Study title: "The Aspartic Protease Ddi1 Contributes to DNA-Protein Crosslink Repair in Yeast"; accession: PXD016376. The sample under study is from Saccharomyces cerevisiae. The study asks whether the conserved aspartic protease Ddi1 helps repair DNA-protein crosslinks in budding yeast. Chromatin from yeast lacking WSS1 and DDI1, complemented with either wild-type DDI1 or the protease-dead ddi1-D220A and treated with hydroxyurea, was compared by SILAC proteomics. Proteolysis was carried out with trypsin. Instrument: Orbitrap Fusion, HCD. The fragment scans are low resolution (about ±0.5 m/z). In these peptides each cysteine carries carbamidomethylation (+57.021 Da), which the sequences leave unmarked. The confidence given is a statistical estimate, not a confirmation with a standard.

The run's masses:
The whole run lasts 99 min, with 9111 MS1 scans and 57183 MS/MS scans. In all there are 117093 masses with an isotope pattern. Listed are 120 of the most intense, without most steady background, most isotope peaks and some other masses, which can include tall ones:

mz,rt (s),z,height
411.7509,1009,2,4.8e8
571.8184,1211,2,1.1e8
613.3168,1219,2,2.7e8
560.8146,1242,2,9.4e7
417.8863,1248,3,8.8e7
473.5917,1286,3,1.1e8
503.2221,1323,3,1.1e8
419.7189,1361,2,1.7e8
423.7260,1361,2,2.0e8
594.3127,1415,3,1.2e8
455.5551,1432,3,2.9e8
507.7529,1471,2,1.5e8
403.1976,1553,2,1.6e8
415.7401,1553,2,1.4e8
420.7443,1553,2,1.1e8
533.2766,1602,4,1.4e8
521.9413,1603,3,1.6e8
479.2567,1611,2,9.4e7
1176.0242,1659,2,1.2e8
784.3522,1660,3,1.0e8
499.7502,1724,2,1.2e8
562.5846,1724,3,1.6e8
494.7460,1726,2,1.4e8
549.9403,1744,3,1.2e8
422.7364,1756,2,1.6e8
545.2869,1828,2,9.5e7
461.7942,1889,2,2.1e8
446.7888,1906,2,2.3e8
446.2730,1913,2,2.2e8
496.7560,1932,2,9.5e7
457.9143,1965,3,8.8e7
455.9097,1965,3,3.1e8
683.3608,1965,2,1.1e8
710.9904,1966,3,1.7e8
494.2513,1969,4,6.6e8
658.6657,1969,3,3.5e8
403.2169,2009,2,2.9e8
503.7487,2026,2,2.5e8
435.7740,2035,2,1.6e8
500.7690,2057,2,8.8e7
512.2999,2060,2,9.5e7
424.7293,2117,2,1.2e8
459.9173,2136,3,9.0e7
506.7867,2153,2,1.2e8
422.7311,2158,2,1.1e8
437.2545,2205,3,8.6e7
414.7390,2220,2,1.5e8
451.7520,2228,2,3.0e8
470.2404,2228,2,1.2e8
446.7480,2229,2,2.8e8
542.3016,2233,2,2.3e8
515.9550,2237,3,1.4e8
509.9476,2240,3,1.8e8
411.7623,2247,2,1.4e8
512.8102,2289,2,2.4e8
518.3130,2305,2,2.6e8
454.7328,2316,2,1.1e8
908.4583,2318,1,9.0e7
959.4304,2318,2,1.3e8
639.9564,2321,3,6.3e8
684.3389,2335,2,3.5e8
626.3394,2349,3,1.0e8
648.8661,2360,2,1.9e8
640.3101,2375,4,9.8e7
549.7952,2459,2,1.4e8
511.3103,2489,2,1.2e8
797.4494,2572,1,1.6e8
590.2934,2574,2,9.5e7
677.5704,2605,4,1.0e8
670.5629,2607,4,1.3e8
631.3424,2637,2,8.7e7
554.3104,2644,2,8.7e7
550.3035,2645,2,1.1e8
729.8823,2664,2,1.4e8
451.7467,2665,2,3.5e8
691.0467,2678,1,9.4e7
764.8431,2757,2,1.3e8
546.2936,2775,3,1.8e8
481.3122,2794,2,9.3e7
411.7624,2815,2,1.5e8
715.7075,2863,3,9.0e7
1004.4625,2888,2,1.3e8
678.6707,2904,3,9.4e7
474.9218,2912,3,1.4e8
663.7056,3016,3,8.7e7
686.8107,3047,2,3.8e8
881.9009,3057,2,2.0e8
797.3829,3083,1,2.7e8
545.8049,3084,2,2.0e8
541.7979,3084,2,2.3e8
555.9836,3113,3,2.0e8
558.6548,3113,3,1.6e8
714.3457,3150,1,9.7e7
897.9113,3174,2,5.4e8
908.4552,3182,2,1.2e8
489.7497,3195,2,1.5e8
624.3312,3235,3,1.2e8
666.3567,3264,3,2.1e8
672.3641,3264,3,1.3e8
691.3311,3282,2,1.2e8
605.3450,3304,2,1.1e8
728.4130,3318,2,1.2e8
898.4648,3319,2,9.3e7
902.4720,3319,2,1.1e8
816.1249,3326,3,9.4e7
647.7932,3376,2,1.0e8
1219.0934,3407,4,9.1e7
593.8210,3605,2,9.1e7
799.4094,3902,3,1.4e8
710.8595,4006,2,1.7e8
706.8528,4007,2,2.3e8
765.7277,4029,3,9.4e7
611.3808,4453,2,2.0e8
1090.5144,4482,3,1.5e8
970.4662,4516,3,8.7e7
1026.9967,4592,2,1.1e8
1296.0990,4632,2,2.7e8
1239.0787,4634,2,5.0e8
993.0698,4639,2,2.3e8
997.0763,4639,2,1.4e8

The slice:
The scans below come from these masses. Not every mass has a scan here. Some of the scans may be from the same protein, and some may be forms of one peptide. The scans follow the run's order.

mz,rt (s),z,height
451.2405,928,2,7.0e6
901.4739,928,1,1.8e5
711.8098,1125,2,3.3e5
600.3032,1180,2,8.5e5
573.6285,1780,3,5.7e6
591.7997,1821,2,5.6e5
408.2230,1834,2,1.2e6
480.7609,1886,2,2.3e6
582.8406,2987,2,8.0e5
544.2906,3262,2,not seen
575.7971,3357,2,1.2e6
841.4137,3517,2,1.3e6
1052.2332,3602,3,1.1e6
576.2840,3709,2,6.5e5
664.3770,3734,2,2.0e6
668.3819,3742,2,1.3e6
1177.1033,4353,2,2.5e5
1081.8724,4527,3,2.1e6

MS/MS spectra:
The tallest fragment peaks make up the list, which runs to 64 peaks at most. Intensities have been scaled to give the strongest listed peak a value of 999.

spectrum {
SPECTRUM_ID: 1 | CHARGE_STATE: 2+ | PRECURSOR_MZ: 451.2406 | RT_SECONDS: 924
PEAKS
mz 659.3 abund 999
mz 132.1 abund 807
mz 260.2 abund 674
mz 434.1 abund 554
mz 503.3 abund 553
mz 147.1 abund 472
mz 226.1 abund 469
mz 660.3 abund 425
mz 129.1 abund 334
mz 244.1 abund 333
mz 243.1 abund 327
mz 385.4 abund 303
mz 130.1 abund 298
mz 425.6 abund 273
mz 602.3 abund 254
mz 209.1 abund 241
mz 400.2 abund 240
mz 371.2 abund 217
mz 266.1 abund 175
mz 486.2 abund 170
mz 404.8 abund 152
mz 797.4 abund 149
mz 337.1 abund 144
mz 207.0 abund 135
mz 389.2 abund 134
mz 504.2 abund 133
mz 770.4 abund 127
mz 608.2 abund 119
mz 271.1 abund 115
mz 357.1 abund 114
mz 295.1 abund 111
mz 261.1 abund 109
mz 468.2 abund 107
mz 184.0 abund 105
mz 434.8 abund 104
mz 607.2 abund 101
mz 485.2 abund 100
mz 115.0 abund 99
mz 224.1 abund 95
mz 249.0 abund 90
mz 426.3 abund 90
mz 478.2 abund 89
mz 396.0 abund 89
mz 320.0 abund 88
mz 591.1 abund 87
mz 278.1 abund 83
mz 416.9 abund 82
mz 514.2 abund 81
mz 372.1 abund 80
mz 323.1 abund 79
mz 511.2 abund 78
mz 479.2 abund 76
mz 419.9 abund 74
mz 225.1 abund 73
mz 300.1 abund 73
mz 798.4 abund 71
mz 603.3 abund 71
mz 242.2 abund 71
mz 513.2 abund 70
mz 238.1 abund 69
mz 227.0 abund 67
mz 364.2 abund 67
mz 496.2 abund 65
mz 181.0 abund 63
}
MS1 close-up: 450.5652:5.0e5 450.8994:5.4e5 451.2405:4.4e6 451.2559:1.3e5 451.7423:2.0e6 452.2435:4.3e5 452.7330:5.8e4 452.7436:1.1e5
Peak identities: 147.1 is y1 +K | 260.2 is y2 +L | 389.2 is y3 +E | 503.3 is y4 +N | 602.3 is y5 +V | 659.3 is y6 +G | 243.1 is b2 +NQ | 300.1 is b3 +G | 513.2 is b5 +VN | 129.1 is y1-H2O | 242.2 is y2-H2O | 486.2 is y4-NH3 | 770.4 is y7-NH3 | 226.1 is b2-NH3 | 496.2 is b5-NH3 | 371.2 is y3-H2O or a4 | 485.2 is y4-H2O or a5 | 504.2 is y4 isotope | 603.3 is y5 isotope | 660.3 is y6 isotope
Best hit: NQGVNELK
ID confidence: high

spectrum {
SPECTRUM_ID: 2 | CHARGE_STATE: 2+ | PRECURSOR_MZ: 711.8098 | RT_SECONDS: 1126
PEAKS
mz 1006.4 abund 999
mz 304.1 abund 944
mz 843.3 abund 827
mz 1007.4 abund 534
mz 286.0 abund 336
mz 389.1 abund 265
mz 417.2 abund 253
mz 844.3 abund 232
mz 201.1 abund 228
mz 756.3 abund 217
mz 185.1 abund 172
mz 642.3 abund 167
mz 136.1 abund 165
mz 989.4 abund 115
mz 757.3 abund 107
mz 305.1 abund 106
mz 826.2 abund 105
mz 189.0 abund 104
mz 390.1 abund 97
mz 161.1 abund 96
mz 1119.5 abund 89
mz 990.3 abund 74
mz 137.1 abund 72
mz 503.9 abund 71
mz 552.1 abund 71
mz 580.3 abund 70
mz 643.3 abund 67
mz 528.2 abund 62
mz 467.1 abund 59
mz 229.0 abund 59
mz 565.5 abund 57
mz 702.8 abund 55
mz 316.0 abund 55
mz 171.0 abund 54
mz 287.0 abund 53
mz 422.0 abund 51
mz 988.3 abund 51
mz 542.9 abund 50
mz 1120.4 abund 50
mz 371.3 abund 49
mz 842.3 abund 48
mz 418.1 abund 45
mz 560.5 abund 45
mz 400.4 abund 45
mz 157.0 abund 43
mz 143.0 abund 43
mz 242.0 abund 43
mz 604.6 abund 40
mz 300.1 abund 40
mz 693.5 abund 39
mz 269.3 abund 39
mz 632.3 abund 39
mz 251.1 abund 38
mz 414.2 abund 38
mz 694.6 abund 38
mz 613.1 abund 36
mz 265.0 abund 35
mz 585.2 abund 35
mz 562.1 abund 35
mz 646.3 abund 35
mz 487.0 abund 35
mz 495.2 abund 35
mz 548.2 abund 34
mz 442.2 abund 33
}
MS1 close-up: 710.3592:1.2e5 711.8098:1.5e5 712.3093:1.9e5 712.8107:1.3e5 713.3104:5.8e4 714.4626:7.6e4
Peak identities: 185.1 is y1 +R(+10.01) | 300.1 is y2 +D | 414.2 is y3 +N | 528.2 is y4 +N | 642.3 is y5 +N | 756.3 is y6 +N | 843.3 is y7 +S | 1006.4 is y8 +Y | 1119.5 is y9 +I | 189.0 is b2 +TS | 304.1 is b3 +D | 417.2 is b4 +I | 580.3 is b5 +Y | 826.2 is y7-NH3 | 988.3 is y8-H2O | 989.4 is y8-NH3 | 171.0 is b2-H2O | 286.0 is b3-H2O | 562.1 is b5-H2O | 161.1 is a2 | 389.1 is a4 | 702.8 is prec-H2O++ | 136.1 is imm(Y) | 418.1 is b4 isotope | 643.3 is y5 isotope | 757.3 is y6 isotope | 844.3 is y7 isotope | 990.3 is y8-NH3 isotope | 1007.4 is y8 isotope | 1120.4 is y9 isotope
Best hit: TSDIYSNNNNDR(+10.01)
ID confidence: high

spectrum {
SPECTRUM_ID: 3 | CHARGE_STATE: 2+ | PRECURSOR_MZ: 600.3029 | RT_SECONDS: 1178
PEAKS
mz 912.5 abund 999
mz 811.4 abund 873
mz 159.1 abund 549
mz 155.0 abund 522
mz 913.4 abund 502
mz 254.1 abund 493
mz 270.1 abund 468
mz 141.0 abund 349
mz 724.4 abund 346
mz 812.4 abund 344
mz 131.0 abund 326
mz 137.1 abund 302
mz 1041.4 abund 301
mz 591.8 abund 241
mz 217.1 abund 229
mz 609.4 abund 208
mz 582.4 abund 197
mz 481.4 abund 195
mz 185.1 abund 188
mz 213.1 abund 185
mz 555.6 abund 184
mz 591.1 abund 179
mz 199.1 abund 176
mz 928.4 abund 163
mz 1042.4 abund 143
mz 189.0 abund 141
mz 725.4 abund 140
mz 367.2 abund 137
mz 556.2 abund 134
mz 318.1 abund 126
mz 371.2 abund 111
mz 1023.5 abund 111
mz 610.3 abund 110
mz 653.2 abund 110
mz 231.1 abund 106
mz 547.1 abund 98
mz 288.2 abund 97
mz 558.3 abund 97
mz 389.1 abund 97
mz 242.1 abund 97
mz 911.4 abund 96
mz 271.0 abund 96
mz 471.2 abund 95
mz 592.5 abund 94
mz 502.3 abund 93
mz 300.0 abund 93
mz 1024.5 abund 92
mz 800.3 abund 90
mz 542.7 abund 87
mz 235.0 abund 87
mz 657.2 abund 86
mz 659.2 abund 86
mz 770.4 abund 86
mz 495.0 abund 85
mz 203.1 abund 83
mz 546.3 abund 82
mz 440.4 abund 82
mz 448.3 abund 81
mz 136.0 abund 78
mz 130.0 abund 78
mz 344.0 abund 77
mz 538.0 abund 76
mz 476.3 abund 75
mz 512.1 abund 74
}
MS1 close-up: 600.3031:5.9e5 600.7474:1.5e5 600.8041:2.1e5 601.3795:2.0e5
Peak identities: 155.0 is y1 +K(+8.01) | 254.1 is y2 +V | 367.2 is y3 +I | 481.4 is y4 +N | 609.4 is y5 +Q | 724.4 is y6 +D | 811.4 is y7 +S | 912.5 is y8 +T | 1041.4 is y9 +E | 159.1 is b2 +AS | 288.2 is b3 +E | 389.1 is b4 +T | 476.3 is b5 +S | 137.1 is y1-H2O | 1023.5 is y9-H2O | 512.1 is y9-H2O++ | 141.0 is b2-H2O | 270.1 is b3-H2O | 371.2 is b4-H2O | 928.4 is b9-H2O | 131.0 is a2 | 610.3 is y5 isotope | 725.4 is y6 isotope | 812.4 is y7 isotope | 913.4 is y8 isotope | 1042.4 is y9 isotope
Best hit: ASETSDQNIVK(+8.01)
ID confidence: high

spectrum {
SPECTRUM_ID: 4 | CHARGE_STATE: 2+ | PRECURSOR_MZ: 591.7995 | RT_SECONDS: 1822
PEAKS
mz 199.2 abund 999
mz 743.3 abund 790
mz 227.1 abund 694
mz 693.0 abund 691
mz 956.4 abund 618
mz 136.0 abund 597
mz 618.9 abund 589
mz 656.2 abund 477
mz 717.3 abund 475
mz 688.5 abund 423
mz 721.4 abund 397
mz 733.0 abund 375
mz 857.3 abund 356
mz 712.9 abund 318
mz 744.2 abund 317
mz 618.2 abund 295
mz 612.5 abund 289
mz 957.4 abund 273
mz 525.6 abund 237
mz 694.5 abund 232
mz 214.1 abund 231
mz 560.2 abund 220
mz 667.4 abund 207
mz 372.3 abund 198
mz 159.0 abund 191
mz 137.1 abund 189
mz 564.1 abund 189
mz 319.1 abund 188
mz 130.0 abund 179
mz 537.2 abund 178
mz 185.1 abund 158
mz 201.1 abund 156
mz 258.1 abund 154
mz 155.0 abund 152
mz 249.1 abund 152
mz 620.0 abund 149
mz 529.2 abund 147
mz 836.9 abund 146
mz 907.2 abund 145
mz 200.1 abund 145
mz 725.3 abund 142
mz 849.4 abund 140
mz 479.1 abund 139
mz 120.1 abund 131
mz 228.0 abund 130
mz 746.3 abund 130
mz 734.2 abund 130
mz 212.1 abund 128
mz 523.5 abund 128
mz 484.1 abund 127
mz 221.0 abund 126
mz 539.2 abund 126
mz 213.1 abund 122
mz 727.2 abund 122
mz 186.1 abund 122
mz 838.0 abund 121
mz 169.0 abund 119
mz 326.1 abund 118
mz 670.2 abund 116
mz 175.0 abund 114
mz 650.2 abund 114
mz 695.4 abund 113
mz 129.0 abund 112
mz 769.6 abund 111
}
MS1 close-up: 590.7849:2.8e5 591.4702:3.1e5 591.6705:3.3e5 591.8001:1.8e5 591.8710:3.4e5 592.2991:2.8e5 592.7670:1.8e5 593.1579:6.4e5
Peak identities: 155.0 is y1 +K(+8.01) | 743.3 is y6 | 372.3 is y6++ | 857.3 is y7 +N | 956.4 is y8 +V | 227.1 is b2 +LI | 326.1 is b3 +V | 537.2 is b5 +NP | 199.2 is a2 | 725.3 is y6-H2O or a7 | 744.2 is y6 isotope | 957.4 is y8 isotope
Best hit: LIVNPSECDK(+8.01)
ID confidence: high

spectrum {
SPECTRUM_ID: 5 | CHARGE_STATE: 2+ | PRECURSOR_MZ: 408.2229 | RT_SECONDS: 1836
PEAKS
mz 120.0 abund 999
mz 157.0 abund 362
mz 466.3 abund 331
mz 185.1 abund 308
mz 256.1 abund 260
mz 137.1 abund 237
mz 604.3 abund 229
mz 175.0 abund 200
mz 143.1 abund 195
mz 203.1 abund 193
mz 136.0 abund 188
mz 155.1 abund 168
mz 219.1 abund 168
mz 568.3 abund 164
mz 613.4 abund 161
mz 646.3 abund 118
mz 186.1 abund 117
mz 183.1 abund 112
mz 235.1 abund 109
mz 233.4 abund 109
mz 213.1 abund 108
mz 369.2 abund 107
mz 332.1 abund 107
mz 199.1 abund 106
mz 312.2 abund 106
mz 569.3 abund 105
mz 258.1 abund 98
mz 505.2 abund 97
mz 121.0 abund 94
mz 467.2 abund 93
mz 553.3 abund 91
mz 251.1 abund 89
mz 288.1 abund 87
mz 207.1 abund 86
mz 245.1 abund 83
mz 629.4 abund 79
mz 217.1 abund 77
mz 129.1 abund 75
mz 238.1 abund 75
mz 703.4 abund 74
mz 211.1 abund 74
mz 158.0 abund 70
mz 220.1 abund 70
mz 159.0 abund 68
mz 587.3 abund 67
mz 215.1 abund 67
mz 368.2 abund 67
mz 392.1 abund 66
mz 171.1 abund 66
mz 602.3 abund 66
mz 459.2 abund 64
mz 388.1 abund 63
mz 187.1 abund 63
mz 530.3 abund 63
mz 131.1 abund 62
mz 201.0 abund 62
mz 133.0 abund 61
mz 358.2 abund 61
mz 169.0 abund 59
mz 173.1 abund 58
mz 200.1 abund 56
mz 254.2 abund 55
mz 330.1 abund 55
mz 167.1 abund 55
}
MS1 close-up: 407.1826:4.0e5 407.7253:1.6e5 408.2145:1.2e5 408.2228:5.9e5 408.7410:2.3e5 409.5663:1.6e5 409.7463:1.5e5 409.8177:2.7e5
Peak identities: 155.1 is y1 +K(+8.01) | 256.1 is y2 +T | 369.2 is y3 +I | 466.3 is y4 +P | 613.4 is y5 +F | 203.1 is b2 +SD | 137.1 is y1-H2O | 238.1 is y2-H2O | 185.1 is b2-H2O | 332.1 is b3-H2O | 175.0 is a2 | 120.0 is imm(F) | 467.2 is y4 isotope
Best hit: SDFPITK(+8.01)
ID confidence: high

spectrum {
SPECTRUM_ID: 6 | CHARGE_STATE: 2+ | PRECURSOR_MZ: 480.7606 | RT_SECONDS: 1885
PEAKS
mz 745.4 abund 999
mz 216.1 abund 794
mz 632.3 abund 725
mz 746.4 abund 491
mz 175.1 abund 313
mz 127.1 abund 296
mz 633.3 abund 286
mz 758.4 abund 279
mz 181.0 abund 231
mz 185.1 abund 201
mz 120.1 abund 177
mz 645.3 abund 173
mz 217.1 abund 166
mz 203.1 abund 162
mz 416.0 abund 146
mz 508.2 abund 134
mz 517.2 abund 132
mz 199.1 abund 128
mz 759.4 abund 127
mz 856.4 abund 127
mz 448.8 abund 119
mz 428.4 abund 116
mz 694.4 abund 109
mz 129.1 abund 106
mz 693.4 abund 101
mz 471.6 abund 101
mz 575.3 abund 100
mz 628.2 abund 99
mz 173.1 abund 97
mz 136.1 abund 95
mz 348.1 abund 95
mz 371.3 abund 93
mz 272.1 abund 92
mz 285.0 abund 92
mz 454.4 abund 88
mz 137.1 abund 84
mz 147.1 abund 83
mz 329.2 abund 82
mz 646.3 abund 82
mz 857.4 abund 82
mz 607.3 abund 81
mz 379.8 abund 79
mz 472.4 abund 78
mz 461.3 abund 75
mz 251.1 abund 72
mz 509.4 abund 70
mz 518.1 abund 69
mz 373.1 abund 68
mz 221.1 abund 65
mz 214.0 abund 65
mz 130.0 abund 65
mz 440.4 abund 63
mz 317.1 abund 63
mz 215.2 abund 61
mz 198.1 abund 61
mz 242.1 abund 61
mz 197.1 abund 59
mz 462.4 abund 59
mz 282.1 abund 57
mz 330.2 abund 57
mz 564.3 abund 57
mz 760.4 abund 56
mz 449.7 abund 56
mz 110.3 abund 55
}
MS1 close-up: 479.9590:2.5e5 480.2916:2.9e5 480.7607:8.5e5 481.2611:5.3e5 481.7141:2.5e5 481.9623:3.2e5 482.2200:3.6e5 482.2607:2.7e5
Peak identities: 185.1 is y1 +R(+10.01) | 348.1 is y2 +Y | 461.3 is y3 +L | 575.3 is y4 +N | 632.3 is y5 +G | 745.4 is y6 +L | 373.1 is y6++ | 216.1 is b2 +SQ | 329.2 is b3 +L | 856.4 is y7-NH3 | 198.1 is b2-H2O | 199.1 is b2-NH3 | 758.4 is b7-H2O | 471.6 is prec-H2O++ | 136.1 is imm(Y) | 633.3 is y5 isotope | 746.4 is y6 isotope | 857.4 is y7-NH3 isotope
Best hit: SQLGNLYR(+10.01)
ID confidence: high

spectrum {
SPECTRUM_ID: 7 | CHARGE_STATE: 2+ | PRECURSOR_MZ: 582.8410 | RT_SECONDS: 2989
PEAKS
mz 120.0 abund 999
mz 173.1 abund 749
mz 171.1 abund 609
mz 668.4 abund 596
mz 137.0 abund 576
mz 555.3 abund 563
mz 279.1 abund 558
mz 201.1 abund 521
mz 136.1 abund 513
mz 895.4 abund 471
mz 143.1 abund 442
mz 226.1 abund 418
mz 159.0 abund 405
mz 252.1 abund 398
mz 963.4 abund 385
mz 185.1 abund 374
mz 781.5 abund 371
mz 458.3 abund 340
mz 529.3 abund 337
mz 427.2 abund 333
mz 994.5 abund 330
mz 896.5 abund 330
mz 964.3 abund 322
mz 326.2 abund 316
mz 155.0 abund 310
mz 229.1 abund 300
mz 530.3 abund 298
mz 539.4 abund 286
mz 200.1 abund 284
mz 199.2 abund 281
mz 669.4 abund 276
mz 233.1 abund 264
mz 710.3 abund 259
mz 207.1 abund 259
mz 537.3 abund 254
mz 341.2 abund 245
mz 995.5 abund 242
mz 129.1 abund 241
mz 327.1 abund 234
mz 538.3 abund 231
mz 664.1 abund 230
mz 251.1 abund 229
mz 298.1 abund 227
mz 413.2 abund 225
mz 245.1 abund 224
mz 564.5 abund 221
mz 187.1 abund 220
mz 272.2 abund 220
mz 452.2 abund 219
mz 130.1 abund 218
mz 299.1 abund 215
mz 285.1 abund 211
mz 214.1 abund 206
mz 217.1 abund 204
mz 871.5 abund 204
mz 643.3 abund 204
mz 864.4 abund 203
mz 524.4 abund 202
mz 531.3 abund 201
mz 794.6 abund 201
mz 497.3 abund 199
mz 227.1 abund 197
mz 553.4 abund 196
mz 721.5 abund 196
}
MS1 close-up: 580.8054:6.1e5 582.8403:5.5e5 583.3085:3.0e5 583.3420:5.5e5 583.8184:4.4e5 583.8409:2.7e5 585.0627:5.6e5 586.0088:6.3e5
Peak identities: 326.2 is y3 +HGL | 427.2 is y4 +T | 555.3 is y5 +Q | 668.4 is y6 +L | 781.5 is y7 +L | 895.4 is y8 +N | 994.5 is y9 +V | 171.1 is b2 +VA | 497.3 is b5 +VNL | 537.3 is y5-H2O | 252.1 is b3-H2O | 721.5 is b7-NH3 | 143.1 is a2 | 669.4 is y6 isotope | 896.5 is y8 isotope | 995.5 is y9 isotope
Best hit: VAVNLLQTHGL
ID confidence: high

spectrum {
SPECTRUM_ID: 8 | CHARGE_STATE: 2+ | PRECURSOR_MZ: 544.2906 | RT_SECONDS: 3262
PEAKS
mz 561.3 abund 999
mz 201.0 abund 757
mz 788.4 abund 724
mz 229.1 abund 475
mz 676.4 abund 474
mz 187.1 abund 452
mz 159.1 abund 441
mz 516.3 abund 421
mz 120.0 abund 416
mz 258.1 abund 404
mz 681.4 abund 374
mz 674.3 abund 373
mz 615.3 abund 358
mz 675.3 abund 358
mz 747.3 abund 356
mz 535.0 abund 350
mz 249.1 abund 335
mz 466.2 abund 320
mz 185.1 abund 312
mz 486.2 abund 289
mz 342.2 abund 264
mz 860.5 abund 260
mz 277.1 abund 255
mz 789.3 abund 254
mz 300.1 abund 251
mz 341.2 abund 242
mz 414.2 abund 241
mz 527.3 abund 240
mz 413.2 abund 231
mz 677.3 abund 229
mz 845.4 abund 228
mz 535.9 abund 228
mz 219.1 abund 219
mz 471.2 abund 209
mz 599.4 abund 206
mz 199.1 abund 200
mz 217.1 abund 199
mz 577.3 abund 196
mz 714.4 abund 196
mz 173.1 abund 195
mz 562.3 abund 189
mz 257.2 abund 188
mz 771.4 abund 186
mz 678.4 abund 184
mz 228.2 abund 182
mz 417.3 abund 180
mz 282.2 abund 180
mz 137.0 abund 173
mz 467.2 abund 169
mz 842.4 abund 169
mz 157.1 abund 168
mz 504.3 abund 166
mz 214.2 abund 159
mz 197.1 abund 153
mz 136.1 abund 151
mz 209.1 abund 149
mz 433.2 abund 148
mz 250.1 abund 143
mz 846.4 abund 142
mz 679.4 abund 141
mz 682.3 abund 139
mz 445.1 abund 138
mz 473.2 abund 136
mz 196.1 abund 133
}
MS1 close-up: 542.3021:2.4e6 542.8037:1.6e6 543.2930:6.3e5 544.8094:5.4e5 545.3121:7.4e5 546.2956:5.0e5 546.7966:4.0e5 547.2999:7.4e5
Peak identities: 561.3 is y4 | 229.1 is b2 +DL | 342.2 is b3 +L | 413.2 is b4 +A | 527.3 is b5 +N | 414.2 is y3-H2O | 842.4 is y7-NH3 | 201.0 is a2 | 535.0 is prec-H2O++ | 562.3 is y4 isotope
Best hit: DLLANEREK
ID confidence: low
Alternative assignments: LNAITLDGDR [very low]
Another sequence also explains some of the peaks.

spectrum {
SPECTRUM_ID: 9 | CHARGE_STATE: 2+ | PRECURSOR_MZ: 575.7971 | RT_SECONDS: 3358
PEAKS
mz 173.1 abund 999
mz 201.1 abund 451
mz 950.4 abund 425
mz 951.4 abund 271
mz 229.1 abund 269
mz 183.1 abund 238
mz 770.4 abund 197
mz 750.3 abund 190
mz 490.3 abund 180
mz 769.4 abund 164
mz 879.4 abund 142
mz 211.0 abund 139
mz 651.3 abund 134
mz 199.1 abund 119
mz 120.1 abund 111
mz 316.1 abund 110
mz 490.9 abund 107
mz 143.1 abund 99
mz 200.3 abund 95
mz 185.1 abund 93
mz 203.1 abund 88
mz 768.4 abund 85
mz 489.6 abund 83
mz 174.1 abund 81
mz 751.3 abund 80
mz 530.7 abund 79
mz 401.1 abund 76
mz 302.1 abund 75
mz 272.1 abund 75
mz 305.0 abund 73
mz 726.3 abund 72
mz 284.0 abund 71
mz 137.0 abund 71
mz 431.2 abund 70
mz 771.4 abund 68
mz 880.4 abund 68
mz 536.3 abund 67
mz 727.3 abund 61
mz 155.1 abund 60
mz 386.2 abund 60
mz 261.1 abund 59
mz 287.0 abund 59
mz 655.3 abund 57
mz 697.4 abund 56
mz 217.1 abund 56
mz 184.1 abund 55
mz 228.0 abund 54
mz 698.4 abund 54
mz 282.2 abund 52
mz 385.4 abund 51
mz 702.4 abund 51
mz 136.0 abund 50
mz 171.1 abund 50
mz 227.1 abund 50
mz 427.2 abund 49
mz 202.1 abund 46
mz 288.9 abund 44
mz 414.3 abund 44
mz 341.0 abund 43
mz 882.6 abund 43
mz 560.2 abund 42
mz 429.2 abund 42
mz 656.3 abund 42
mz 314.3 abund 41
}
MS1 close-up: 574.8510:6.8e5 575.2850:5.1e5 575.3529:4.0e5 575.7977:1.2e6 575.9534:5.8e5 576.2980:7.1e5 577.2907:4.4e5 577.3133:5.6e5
Peak identities: 155.1 is y1 +K(+8.01) | 302.1 is y2 +F | 536.3 is y4 +SF | 651.3 is y5 +D | 750.3 is y6 +V | 879.4 is y7 +E | 950.4 is y8 +A | 201.1 is b2 +SL | 272.1 is b3 +A | 401.1 is b4 +E | 702.4 is b7 +VDS | 137.0 is y1-H2O | 183.1 is b2-H2O | 173.1 is a2 | 120.1 is imm(F) | 751.3 is y6 isotope | 880.4 is y7 isotope | 951.4 is y8 isotope
Best hit: SLAEVDSFFK(+8.01)
ID confidence: high

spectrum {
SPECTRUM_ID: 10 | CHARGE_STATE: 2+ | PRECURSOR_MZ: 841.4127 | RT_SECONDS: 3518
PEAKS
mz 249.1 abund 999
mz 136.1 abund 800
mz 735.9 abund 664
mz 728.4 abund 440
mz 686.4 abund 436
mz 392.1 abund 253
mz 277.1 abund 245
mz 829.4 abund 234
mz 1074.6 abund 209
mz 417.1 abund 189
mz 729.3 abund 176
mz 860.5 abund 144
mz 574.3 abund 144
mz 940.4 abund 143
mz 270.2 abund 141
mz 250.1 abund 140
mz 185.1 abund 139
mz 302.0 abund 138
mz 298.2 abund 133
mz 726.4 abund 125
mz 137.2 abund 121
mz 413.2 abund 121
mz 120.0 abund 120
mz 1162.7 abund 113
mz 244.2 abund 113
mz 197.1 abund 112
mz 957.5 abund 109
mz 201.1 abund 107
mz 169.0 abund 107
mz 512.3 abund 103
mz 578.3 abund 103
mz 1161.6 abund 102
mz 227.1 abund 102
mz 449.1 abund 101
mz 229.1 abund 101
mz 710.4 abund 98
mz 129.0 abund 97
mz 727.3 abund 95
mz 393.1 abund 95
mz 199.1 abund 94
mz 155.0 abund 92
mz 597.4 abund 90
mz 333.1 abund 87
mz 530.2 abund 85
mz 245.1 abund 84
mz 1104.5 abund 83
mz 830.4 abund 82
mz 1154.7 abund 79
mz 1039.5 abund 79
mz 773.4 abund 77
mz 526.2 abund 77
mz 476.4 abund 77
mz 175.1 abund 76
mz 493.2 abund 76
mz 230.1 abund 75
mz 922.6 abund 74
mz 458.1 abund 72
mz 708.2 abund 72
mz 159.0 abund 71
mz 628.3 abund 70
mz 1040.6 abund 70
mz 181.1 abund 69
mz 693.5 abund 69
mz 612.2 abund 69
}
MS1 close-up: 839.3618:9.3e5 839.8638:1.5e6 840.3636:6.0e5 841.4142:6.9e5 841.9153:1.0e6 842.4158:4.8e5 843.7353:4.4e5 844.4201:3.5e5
Peak identities: 155.0 is y1 +K(+8.01) | 270.2 is y2 +D | 417.1 is y3 +F | 530.2 is y4 +L | 728.4 is y6 +PT | 829.4 is y7 +T | 957.5 is y8 +Q | 1104.5 is y9 +F | 1161.6 is y10 +G | 277.1 is b2 +YI | 392.1 is b3 +D | 578.3 is b5 +EG | 710.4 is y6-H2O | 940.4 is y8-NH3 | 249.1 is a2 | 493.2 is a4 | 120.0 is imm(F) | 393.1 is b3 isotope | 729.3 is y6 isotope | 830.4 is y7 isotope
Best hit: YIDEGFQTPTLFDK(+8.01)
ID confidence: high

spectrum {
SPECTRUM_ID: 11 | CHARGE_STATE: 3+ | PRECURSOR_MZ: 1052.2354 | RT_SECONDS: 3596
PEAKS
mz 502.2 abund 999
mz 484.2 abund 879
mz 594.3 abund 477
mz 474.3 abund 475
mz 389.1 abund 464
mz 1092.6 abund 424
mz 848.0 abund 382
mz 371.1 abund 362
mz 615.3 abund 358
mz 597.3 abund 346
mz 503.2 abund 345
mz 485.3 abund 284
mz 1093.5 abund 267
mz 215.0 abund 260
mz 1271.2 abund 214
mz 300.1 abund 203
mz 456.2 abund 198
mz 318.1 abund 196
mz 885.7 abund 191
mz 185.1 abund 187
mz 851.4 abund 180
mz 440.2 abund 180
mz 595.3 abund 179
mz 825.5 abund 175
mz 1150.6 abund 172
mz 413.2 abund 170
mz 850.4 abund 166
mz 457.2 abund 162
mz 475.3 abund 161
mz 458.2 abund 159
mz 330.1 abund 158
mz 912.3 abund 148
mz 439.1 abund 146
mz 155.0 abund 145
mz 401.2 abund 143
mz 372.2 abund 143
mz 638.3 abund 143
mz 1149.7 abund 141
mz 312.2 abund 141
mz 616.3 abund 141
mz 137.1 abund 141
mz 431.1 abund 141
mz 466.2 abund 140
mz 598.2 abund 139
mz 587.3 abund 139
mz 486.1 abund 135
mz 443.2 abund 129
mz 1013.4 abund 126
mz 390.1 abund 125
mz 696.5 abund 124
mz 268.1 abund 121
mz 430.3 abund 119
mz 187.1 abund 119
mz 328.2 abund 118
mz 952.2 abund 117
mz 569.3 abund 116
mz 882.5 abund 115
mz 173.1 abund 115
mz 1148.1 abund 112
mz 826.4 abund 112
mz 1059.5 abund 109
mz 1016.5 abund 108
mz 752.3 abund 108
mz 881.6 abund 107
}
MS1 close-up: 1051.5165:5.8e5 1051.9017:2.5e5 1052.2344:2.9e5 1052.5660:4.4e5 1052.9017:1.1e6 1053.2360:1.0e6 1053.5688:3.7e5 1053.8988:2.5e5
Peak identities: none made
Best hit: no confident match

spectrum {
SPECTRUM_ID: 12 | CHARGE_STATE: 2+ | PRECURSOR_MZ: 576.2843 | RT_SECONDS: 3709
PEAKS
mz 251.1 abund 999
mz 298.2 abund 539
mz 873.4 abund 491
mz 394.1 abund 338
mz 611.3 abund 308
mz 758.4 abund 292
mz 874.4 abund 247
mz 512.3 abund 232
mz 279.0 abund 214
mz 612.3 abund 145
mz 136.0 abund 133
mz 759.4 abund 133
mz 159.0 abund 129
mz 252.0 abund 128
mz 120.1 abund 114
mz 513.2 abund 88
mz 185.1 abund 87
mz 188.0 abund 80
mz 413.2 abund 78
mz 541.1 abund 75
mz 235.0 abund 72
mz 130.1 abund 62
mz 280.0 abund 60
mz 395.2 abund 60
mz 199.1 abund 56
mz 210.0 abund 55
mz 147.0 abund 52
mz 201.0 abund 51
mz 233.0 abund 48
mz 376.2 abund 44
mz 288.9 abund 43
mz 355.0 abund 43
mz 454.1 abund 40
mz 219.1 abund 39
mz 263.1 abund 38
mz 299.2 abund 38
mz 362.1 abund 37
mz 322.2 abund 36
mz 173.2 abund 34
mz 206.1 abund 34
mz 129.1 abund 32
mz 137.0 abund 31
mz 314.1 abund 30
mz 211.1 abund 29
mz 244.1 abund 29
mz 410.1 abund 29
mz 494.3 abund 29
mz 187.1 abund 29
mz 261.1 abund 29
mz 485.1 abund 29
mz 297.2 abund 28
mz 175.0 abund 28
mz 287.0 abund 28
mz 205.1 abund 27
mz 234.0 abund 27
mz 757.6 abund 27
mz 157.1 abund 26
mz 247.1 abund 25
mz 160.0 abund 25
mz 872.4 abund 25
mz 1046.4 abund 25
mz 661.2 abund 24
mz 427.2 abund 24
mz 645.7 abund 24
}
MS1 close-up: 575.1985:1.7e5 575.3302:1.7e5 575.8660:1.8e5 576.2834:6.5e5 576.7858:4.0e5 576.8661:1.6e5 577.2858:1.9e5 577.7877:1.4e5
Peak identities: 185.1 is y1 +R(+10.01) | 298.2 is y2 +L | 413.2 is y3 +D | 512.3 is y4 +V | 611.3 is y5 +V | 758.4 is y6 +F | 873.4 is y7 +D | 279.0 is b2 +DY | 394.1 is b3 +D | 541.1 is b4 +F | 494.3 is y4-H2O | 261.1 is b2-H2O | 376.2 is b3-H2O | 251.1 is a2 | 120.1 is imm(F) | 136.0 is imm(Y) | 513.2 is y4 isotope | 612.3 is y5 isotope | 759.4 is y6 isotope | 874.4 is y7 isotope
Best hit: DYDFVVDLR(+10.01)
ID confidence: high

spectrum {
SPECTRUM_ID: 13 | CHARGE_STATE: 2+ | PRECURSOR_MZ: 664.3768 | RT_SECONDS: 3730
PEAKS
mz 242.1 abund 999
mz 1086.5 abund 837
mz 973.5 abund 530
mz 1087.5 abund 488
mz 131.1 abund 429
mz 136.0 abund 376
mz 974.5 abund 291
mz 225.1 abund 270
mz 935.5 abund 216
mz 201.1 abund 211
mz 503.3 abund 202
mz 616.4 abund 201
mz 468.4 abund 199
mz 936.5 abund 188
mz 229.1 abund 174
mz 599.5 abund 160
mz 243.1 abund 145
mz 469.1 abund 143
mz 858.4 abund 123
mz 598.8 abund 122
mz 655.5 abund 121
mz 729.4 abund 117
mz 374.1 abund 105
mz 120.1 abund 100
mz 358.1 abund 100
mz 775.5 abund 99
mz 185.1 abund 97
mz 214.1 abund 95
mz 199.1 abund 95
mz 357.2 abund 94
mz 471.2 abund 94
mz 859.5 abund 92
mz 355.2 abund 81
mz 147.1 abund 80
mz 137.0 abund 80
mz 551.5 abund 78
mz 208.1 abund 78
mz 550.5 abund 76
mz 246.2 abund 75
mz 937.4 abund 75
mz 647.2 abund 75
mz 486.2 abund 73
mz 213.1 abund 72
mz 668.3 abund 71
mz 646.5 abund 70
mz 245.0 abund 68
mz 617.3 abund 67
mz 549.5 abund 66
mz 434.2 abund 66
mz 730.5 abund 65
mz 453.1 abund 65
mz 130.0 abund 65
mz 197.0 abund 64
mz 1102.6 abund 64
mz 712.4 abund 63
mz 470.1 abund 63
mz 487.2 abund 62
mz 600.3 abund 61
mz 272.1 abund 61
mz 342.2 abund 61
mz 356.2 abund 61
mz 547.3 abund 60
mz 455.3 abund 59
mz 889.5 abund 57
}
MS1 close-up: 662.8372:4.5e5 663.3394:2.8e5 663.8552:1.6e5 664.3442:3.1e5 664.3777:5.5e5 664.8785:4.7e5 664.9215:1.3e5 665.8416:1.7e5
Peak identities: 147.1 is y1 +K | 246.2 is y2 +V | 374.1 is y3 +Q | 503.3 is y4 +E | 616.4 is y5 +L | 729.4 is y6 +L | 858.4 is y7 +E | 973.5 is y8 +D | 1086.5 is y9 +I | 242.1 is b2 +LQ | 355.2 is b3 +I | 130.0 is y1-NH3 | 229.1 is y2-NH3 | 357.2 is y3-NH3 | 486.2 is y4-NH3 | 598.8 is y10-H2O++ | 225.1 is b2-NH3 | 453.1 is b4-NH3 | 214.1 is a2 | 655.5 is prec-H2O++ | 617.3 is y5 isotope | 730.5 is y6 isotope | 974.5 is y8 isotope | 1087.5 is y9 isotope
Best hit: LQIDELLEQVK
ID confidence: high

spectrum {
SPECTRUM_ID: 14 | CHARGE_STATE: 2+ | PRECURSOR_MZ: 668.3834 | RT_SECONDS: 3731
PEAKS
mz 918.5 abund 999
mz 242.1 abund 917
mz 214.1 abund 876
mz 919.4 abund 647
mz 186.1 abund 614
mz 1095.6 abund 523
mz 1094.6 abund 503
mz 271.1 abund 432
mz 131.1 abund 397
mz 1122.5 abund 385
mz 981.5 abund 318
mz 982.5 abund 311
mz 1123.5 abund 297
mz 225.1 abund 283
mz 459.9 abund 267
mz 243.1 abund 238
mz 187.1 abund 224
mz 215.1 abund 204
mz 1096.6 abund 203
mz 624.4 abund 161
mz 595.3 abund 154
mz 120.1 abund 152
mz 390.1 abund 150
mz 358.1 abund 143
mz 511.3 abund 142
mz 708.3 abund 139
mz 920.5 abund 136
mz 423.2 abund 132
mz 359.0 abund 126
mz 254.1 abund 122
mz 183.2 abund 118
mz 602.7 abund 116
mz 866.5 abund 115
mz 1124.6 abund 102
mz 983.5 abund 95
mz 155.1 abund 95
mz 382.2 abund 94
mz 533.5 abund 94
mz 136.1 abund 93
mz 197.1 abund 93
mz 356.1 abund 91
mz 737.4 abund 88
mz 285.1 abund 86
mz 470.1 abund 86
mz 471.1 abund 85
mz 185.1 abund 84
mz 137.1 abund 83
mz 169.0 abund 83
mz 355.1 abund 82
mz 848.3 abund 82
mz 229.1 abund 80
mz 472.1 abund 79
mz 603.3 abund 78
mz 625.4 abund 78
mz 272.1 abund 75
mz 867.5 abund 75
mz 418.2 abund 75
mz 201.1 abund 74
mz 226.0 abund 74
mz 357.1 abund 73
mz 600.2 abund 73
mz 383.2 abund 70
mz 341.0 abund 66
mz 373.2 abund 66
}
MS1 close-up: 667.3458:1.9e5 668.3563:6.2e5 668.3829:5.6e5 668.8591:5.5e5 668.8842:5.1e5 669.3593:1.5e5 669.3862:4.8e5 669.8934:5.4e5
Compared with scan 13, this peptide measures about 8.01 Da heavier. The peaks in common include scan 13's b2 and b3. Moved by the same mass: that scan's y1 to 155.1, y2 to 254.1, y3 to 382.2, y4 to 511.3, y5 to 624.4.
Peak identities: 155.1 is y1 +K(+8.01) | 254.1 is y2 +V | 382.2 is y3 +Q | 511.3 is y4 +E | 624.4 is y5 +L | 737.4 is y6 +L | 866.5 is y7 +E | 981.5 is y8 +D | 1094.6 is y9 +I | 242.1 is b2 +LQ | 355.1 is b3 +I | 470.1 is b4 +D | 225.1 is b2-NH3 | 214.1 is a2 | 625.4 is y5 isotope | 867.5 is y7 isotope
Best hit: LQIDELLEQVK(+8.01)
ID confidence: high

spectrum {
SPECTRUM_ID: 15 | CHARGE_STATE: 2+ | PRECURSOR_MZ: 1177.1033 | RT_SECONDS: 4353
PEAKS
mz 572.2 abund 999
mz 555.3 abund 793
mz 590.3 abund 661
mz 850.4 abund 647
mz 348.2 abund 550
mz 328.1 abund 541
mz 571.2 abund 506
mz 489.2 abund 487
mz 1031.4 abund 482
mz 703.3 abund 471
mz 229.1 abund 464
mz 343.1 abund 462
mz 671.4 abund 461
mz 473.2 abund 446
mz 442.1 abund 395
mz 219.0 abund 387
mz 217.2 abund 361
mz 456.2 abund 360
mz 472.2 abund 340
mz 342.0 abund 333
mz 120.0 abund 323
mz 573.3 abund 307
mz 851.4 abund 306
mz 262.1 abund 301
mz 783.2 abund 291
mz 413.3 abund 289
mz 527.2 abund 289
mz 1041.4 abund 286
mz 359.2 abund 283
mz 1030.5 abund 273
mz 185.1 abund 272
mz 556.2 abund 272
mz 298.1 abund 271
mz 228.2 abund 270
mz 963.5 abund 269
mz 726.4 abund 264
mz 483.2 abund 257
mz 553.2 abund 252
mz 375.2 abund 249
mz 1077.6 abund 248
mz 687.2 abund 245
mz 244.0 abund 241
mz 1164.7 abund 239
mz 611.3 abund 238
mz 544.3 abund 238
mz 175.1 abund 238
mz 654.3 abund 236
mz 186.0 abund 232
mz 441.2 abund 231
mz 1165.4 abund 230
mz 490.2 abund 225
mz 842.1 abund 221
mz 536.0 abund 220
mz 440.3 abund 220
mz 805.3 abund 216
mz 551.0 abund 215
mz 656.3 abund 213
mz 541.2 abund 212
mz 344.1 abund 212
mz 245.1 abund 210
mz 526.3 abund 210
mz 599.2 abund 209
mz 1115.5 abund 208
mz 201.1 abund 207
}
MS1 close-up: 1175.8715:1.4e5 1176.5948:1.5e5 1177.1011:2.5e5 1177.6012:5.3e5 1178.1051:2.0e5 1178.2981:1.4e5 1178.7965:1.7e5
Peak identities: 175.1 is y1 +R | 262.1 is y2 +S | 375.2 is y3 +I | 489.2 is y4 +N | 590.3 is y5 +T | 703.3 is y6 +L | 850.4 is y7 +F | 963.5 is y8 +I | 1077.6 is y9 +N | 1164.7 is y10 +S | 656.3 is y11++ +F | 842.1 is y14++ +QDQ | 359.2 is b3 +MLN | 473.2 is b4 +N | 572.2 is b5 +V | 671.4 is b6 +V | 244.0 is y2-H2O | 456.2 is b4-NH3 | 555.3 is b5-NH3 | 654.3 is b6-NH3 | 217.2 is a2 | 544.3 is a5 | 120.0 is imm(F) | 556.2 is b5-NH3 isotope | 573.3 is b5 isotope | 851.4 is y7 isotope
Best hit: MLNNVVQDQFSNIFLTNISR
ID confidence: high

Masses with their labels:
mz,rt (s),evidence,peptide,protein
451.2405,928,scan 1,NQGVNELK,RPL15A (or a close relative)
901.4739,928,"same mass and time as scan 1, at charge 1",NQGVNELK,RPL15A (or a close relative)
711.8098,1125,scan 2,TSDIYSNNNNDR(+10.01),RSC6
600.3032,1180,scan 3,ASETSDQNIVK(+8.01),UTP22
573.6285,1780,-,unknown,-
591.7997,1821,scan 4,LIVNPSECDK(+8.01),UTP22
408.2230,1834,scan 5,SDFPITK(+8.01),UTP22
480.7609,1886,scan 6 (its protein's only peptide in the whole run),SQLGNLYR(+10.01),NTF2 (rests on one peptide)
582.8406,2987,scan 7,VAVNLLQTHGL,UTP22
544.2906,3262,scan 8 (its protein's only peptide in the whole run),DLLANEREK (only a guess),"SDC25, if the peptide is right (rests on one peptide)"
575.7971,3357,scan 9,SLAEVDSFFK(+8.01),UTP22
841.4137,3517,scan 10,YIDEGFQTPTLFDK(+8.01),UTP22
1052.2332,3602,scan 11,unknown,-
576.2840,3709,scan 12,DYDFVVDLR(+10.01),UTP22
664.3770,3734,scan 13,LQIDELLEQVK,UTP22
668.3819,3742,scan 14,LQIDELLEQVK(+8.01),UTP22
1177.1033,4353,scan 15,MLNNVVQDQFSNIFLTNISR,UTP22
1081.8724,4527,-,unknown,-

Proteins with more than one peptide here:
- Scans 3, 4, 5, 7, 9, 10, 12, 13, 14 and 15: 9 peptides of U3 small nucleolar RNA-associated protein 22 (UTP22, P53254). These scans cover residues 9-19, 105-115, 145-154, 457-470, 498-517, 590-596, 617-626, 1070-1080 and 1095-1103 of its 1237 residues.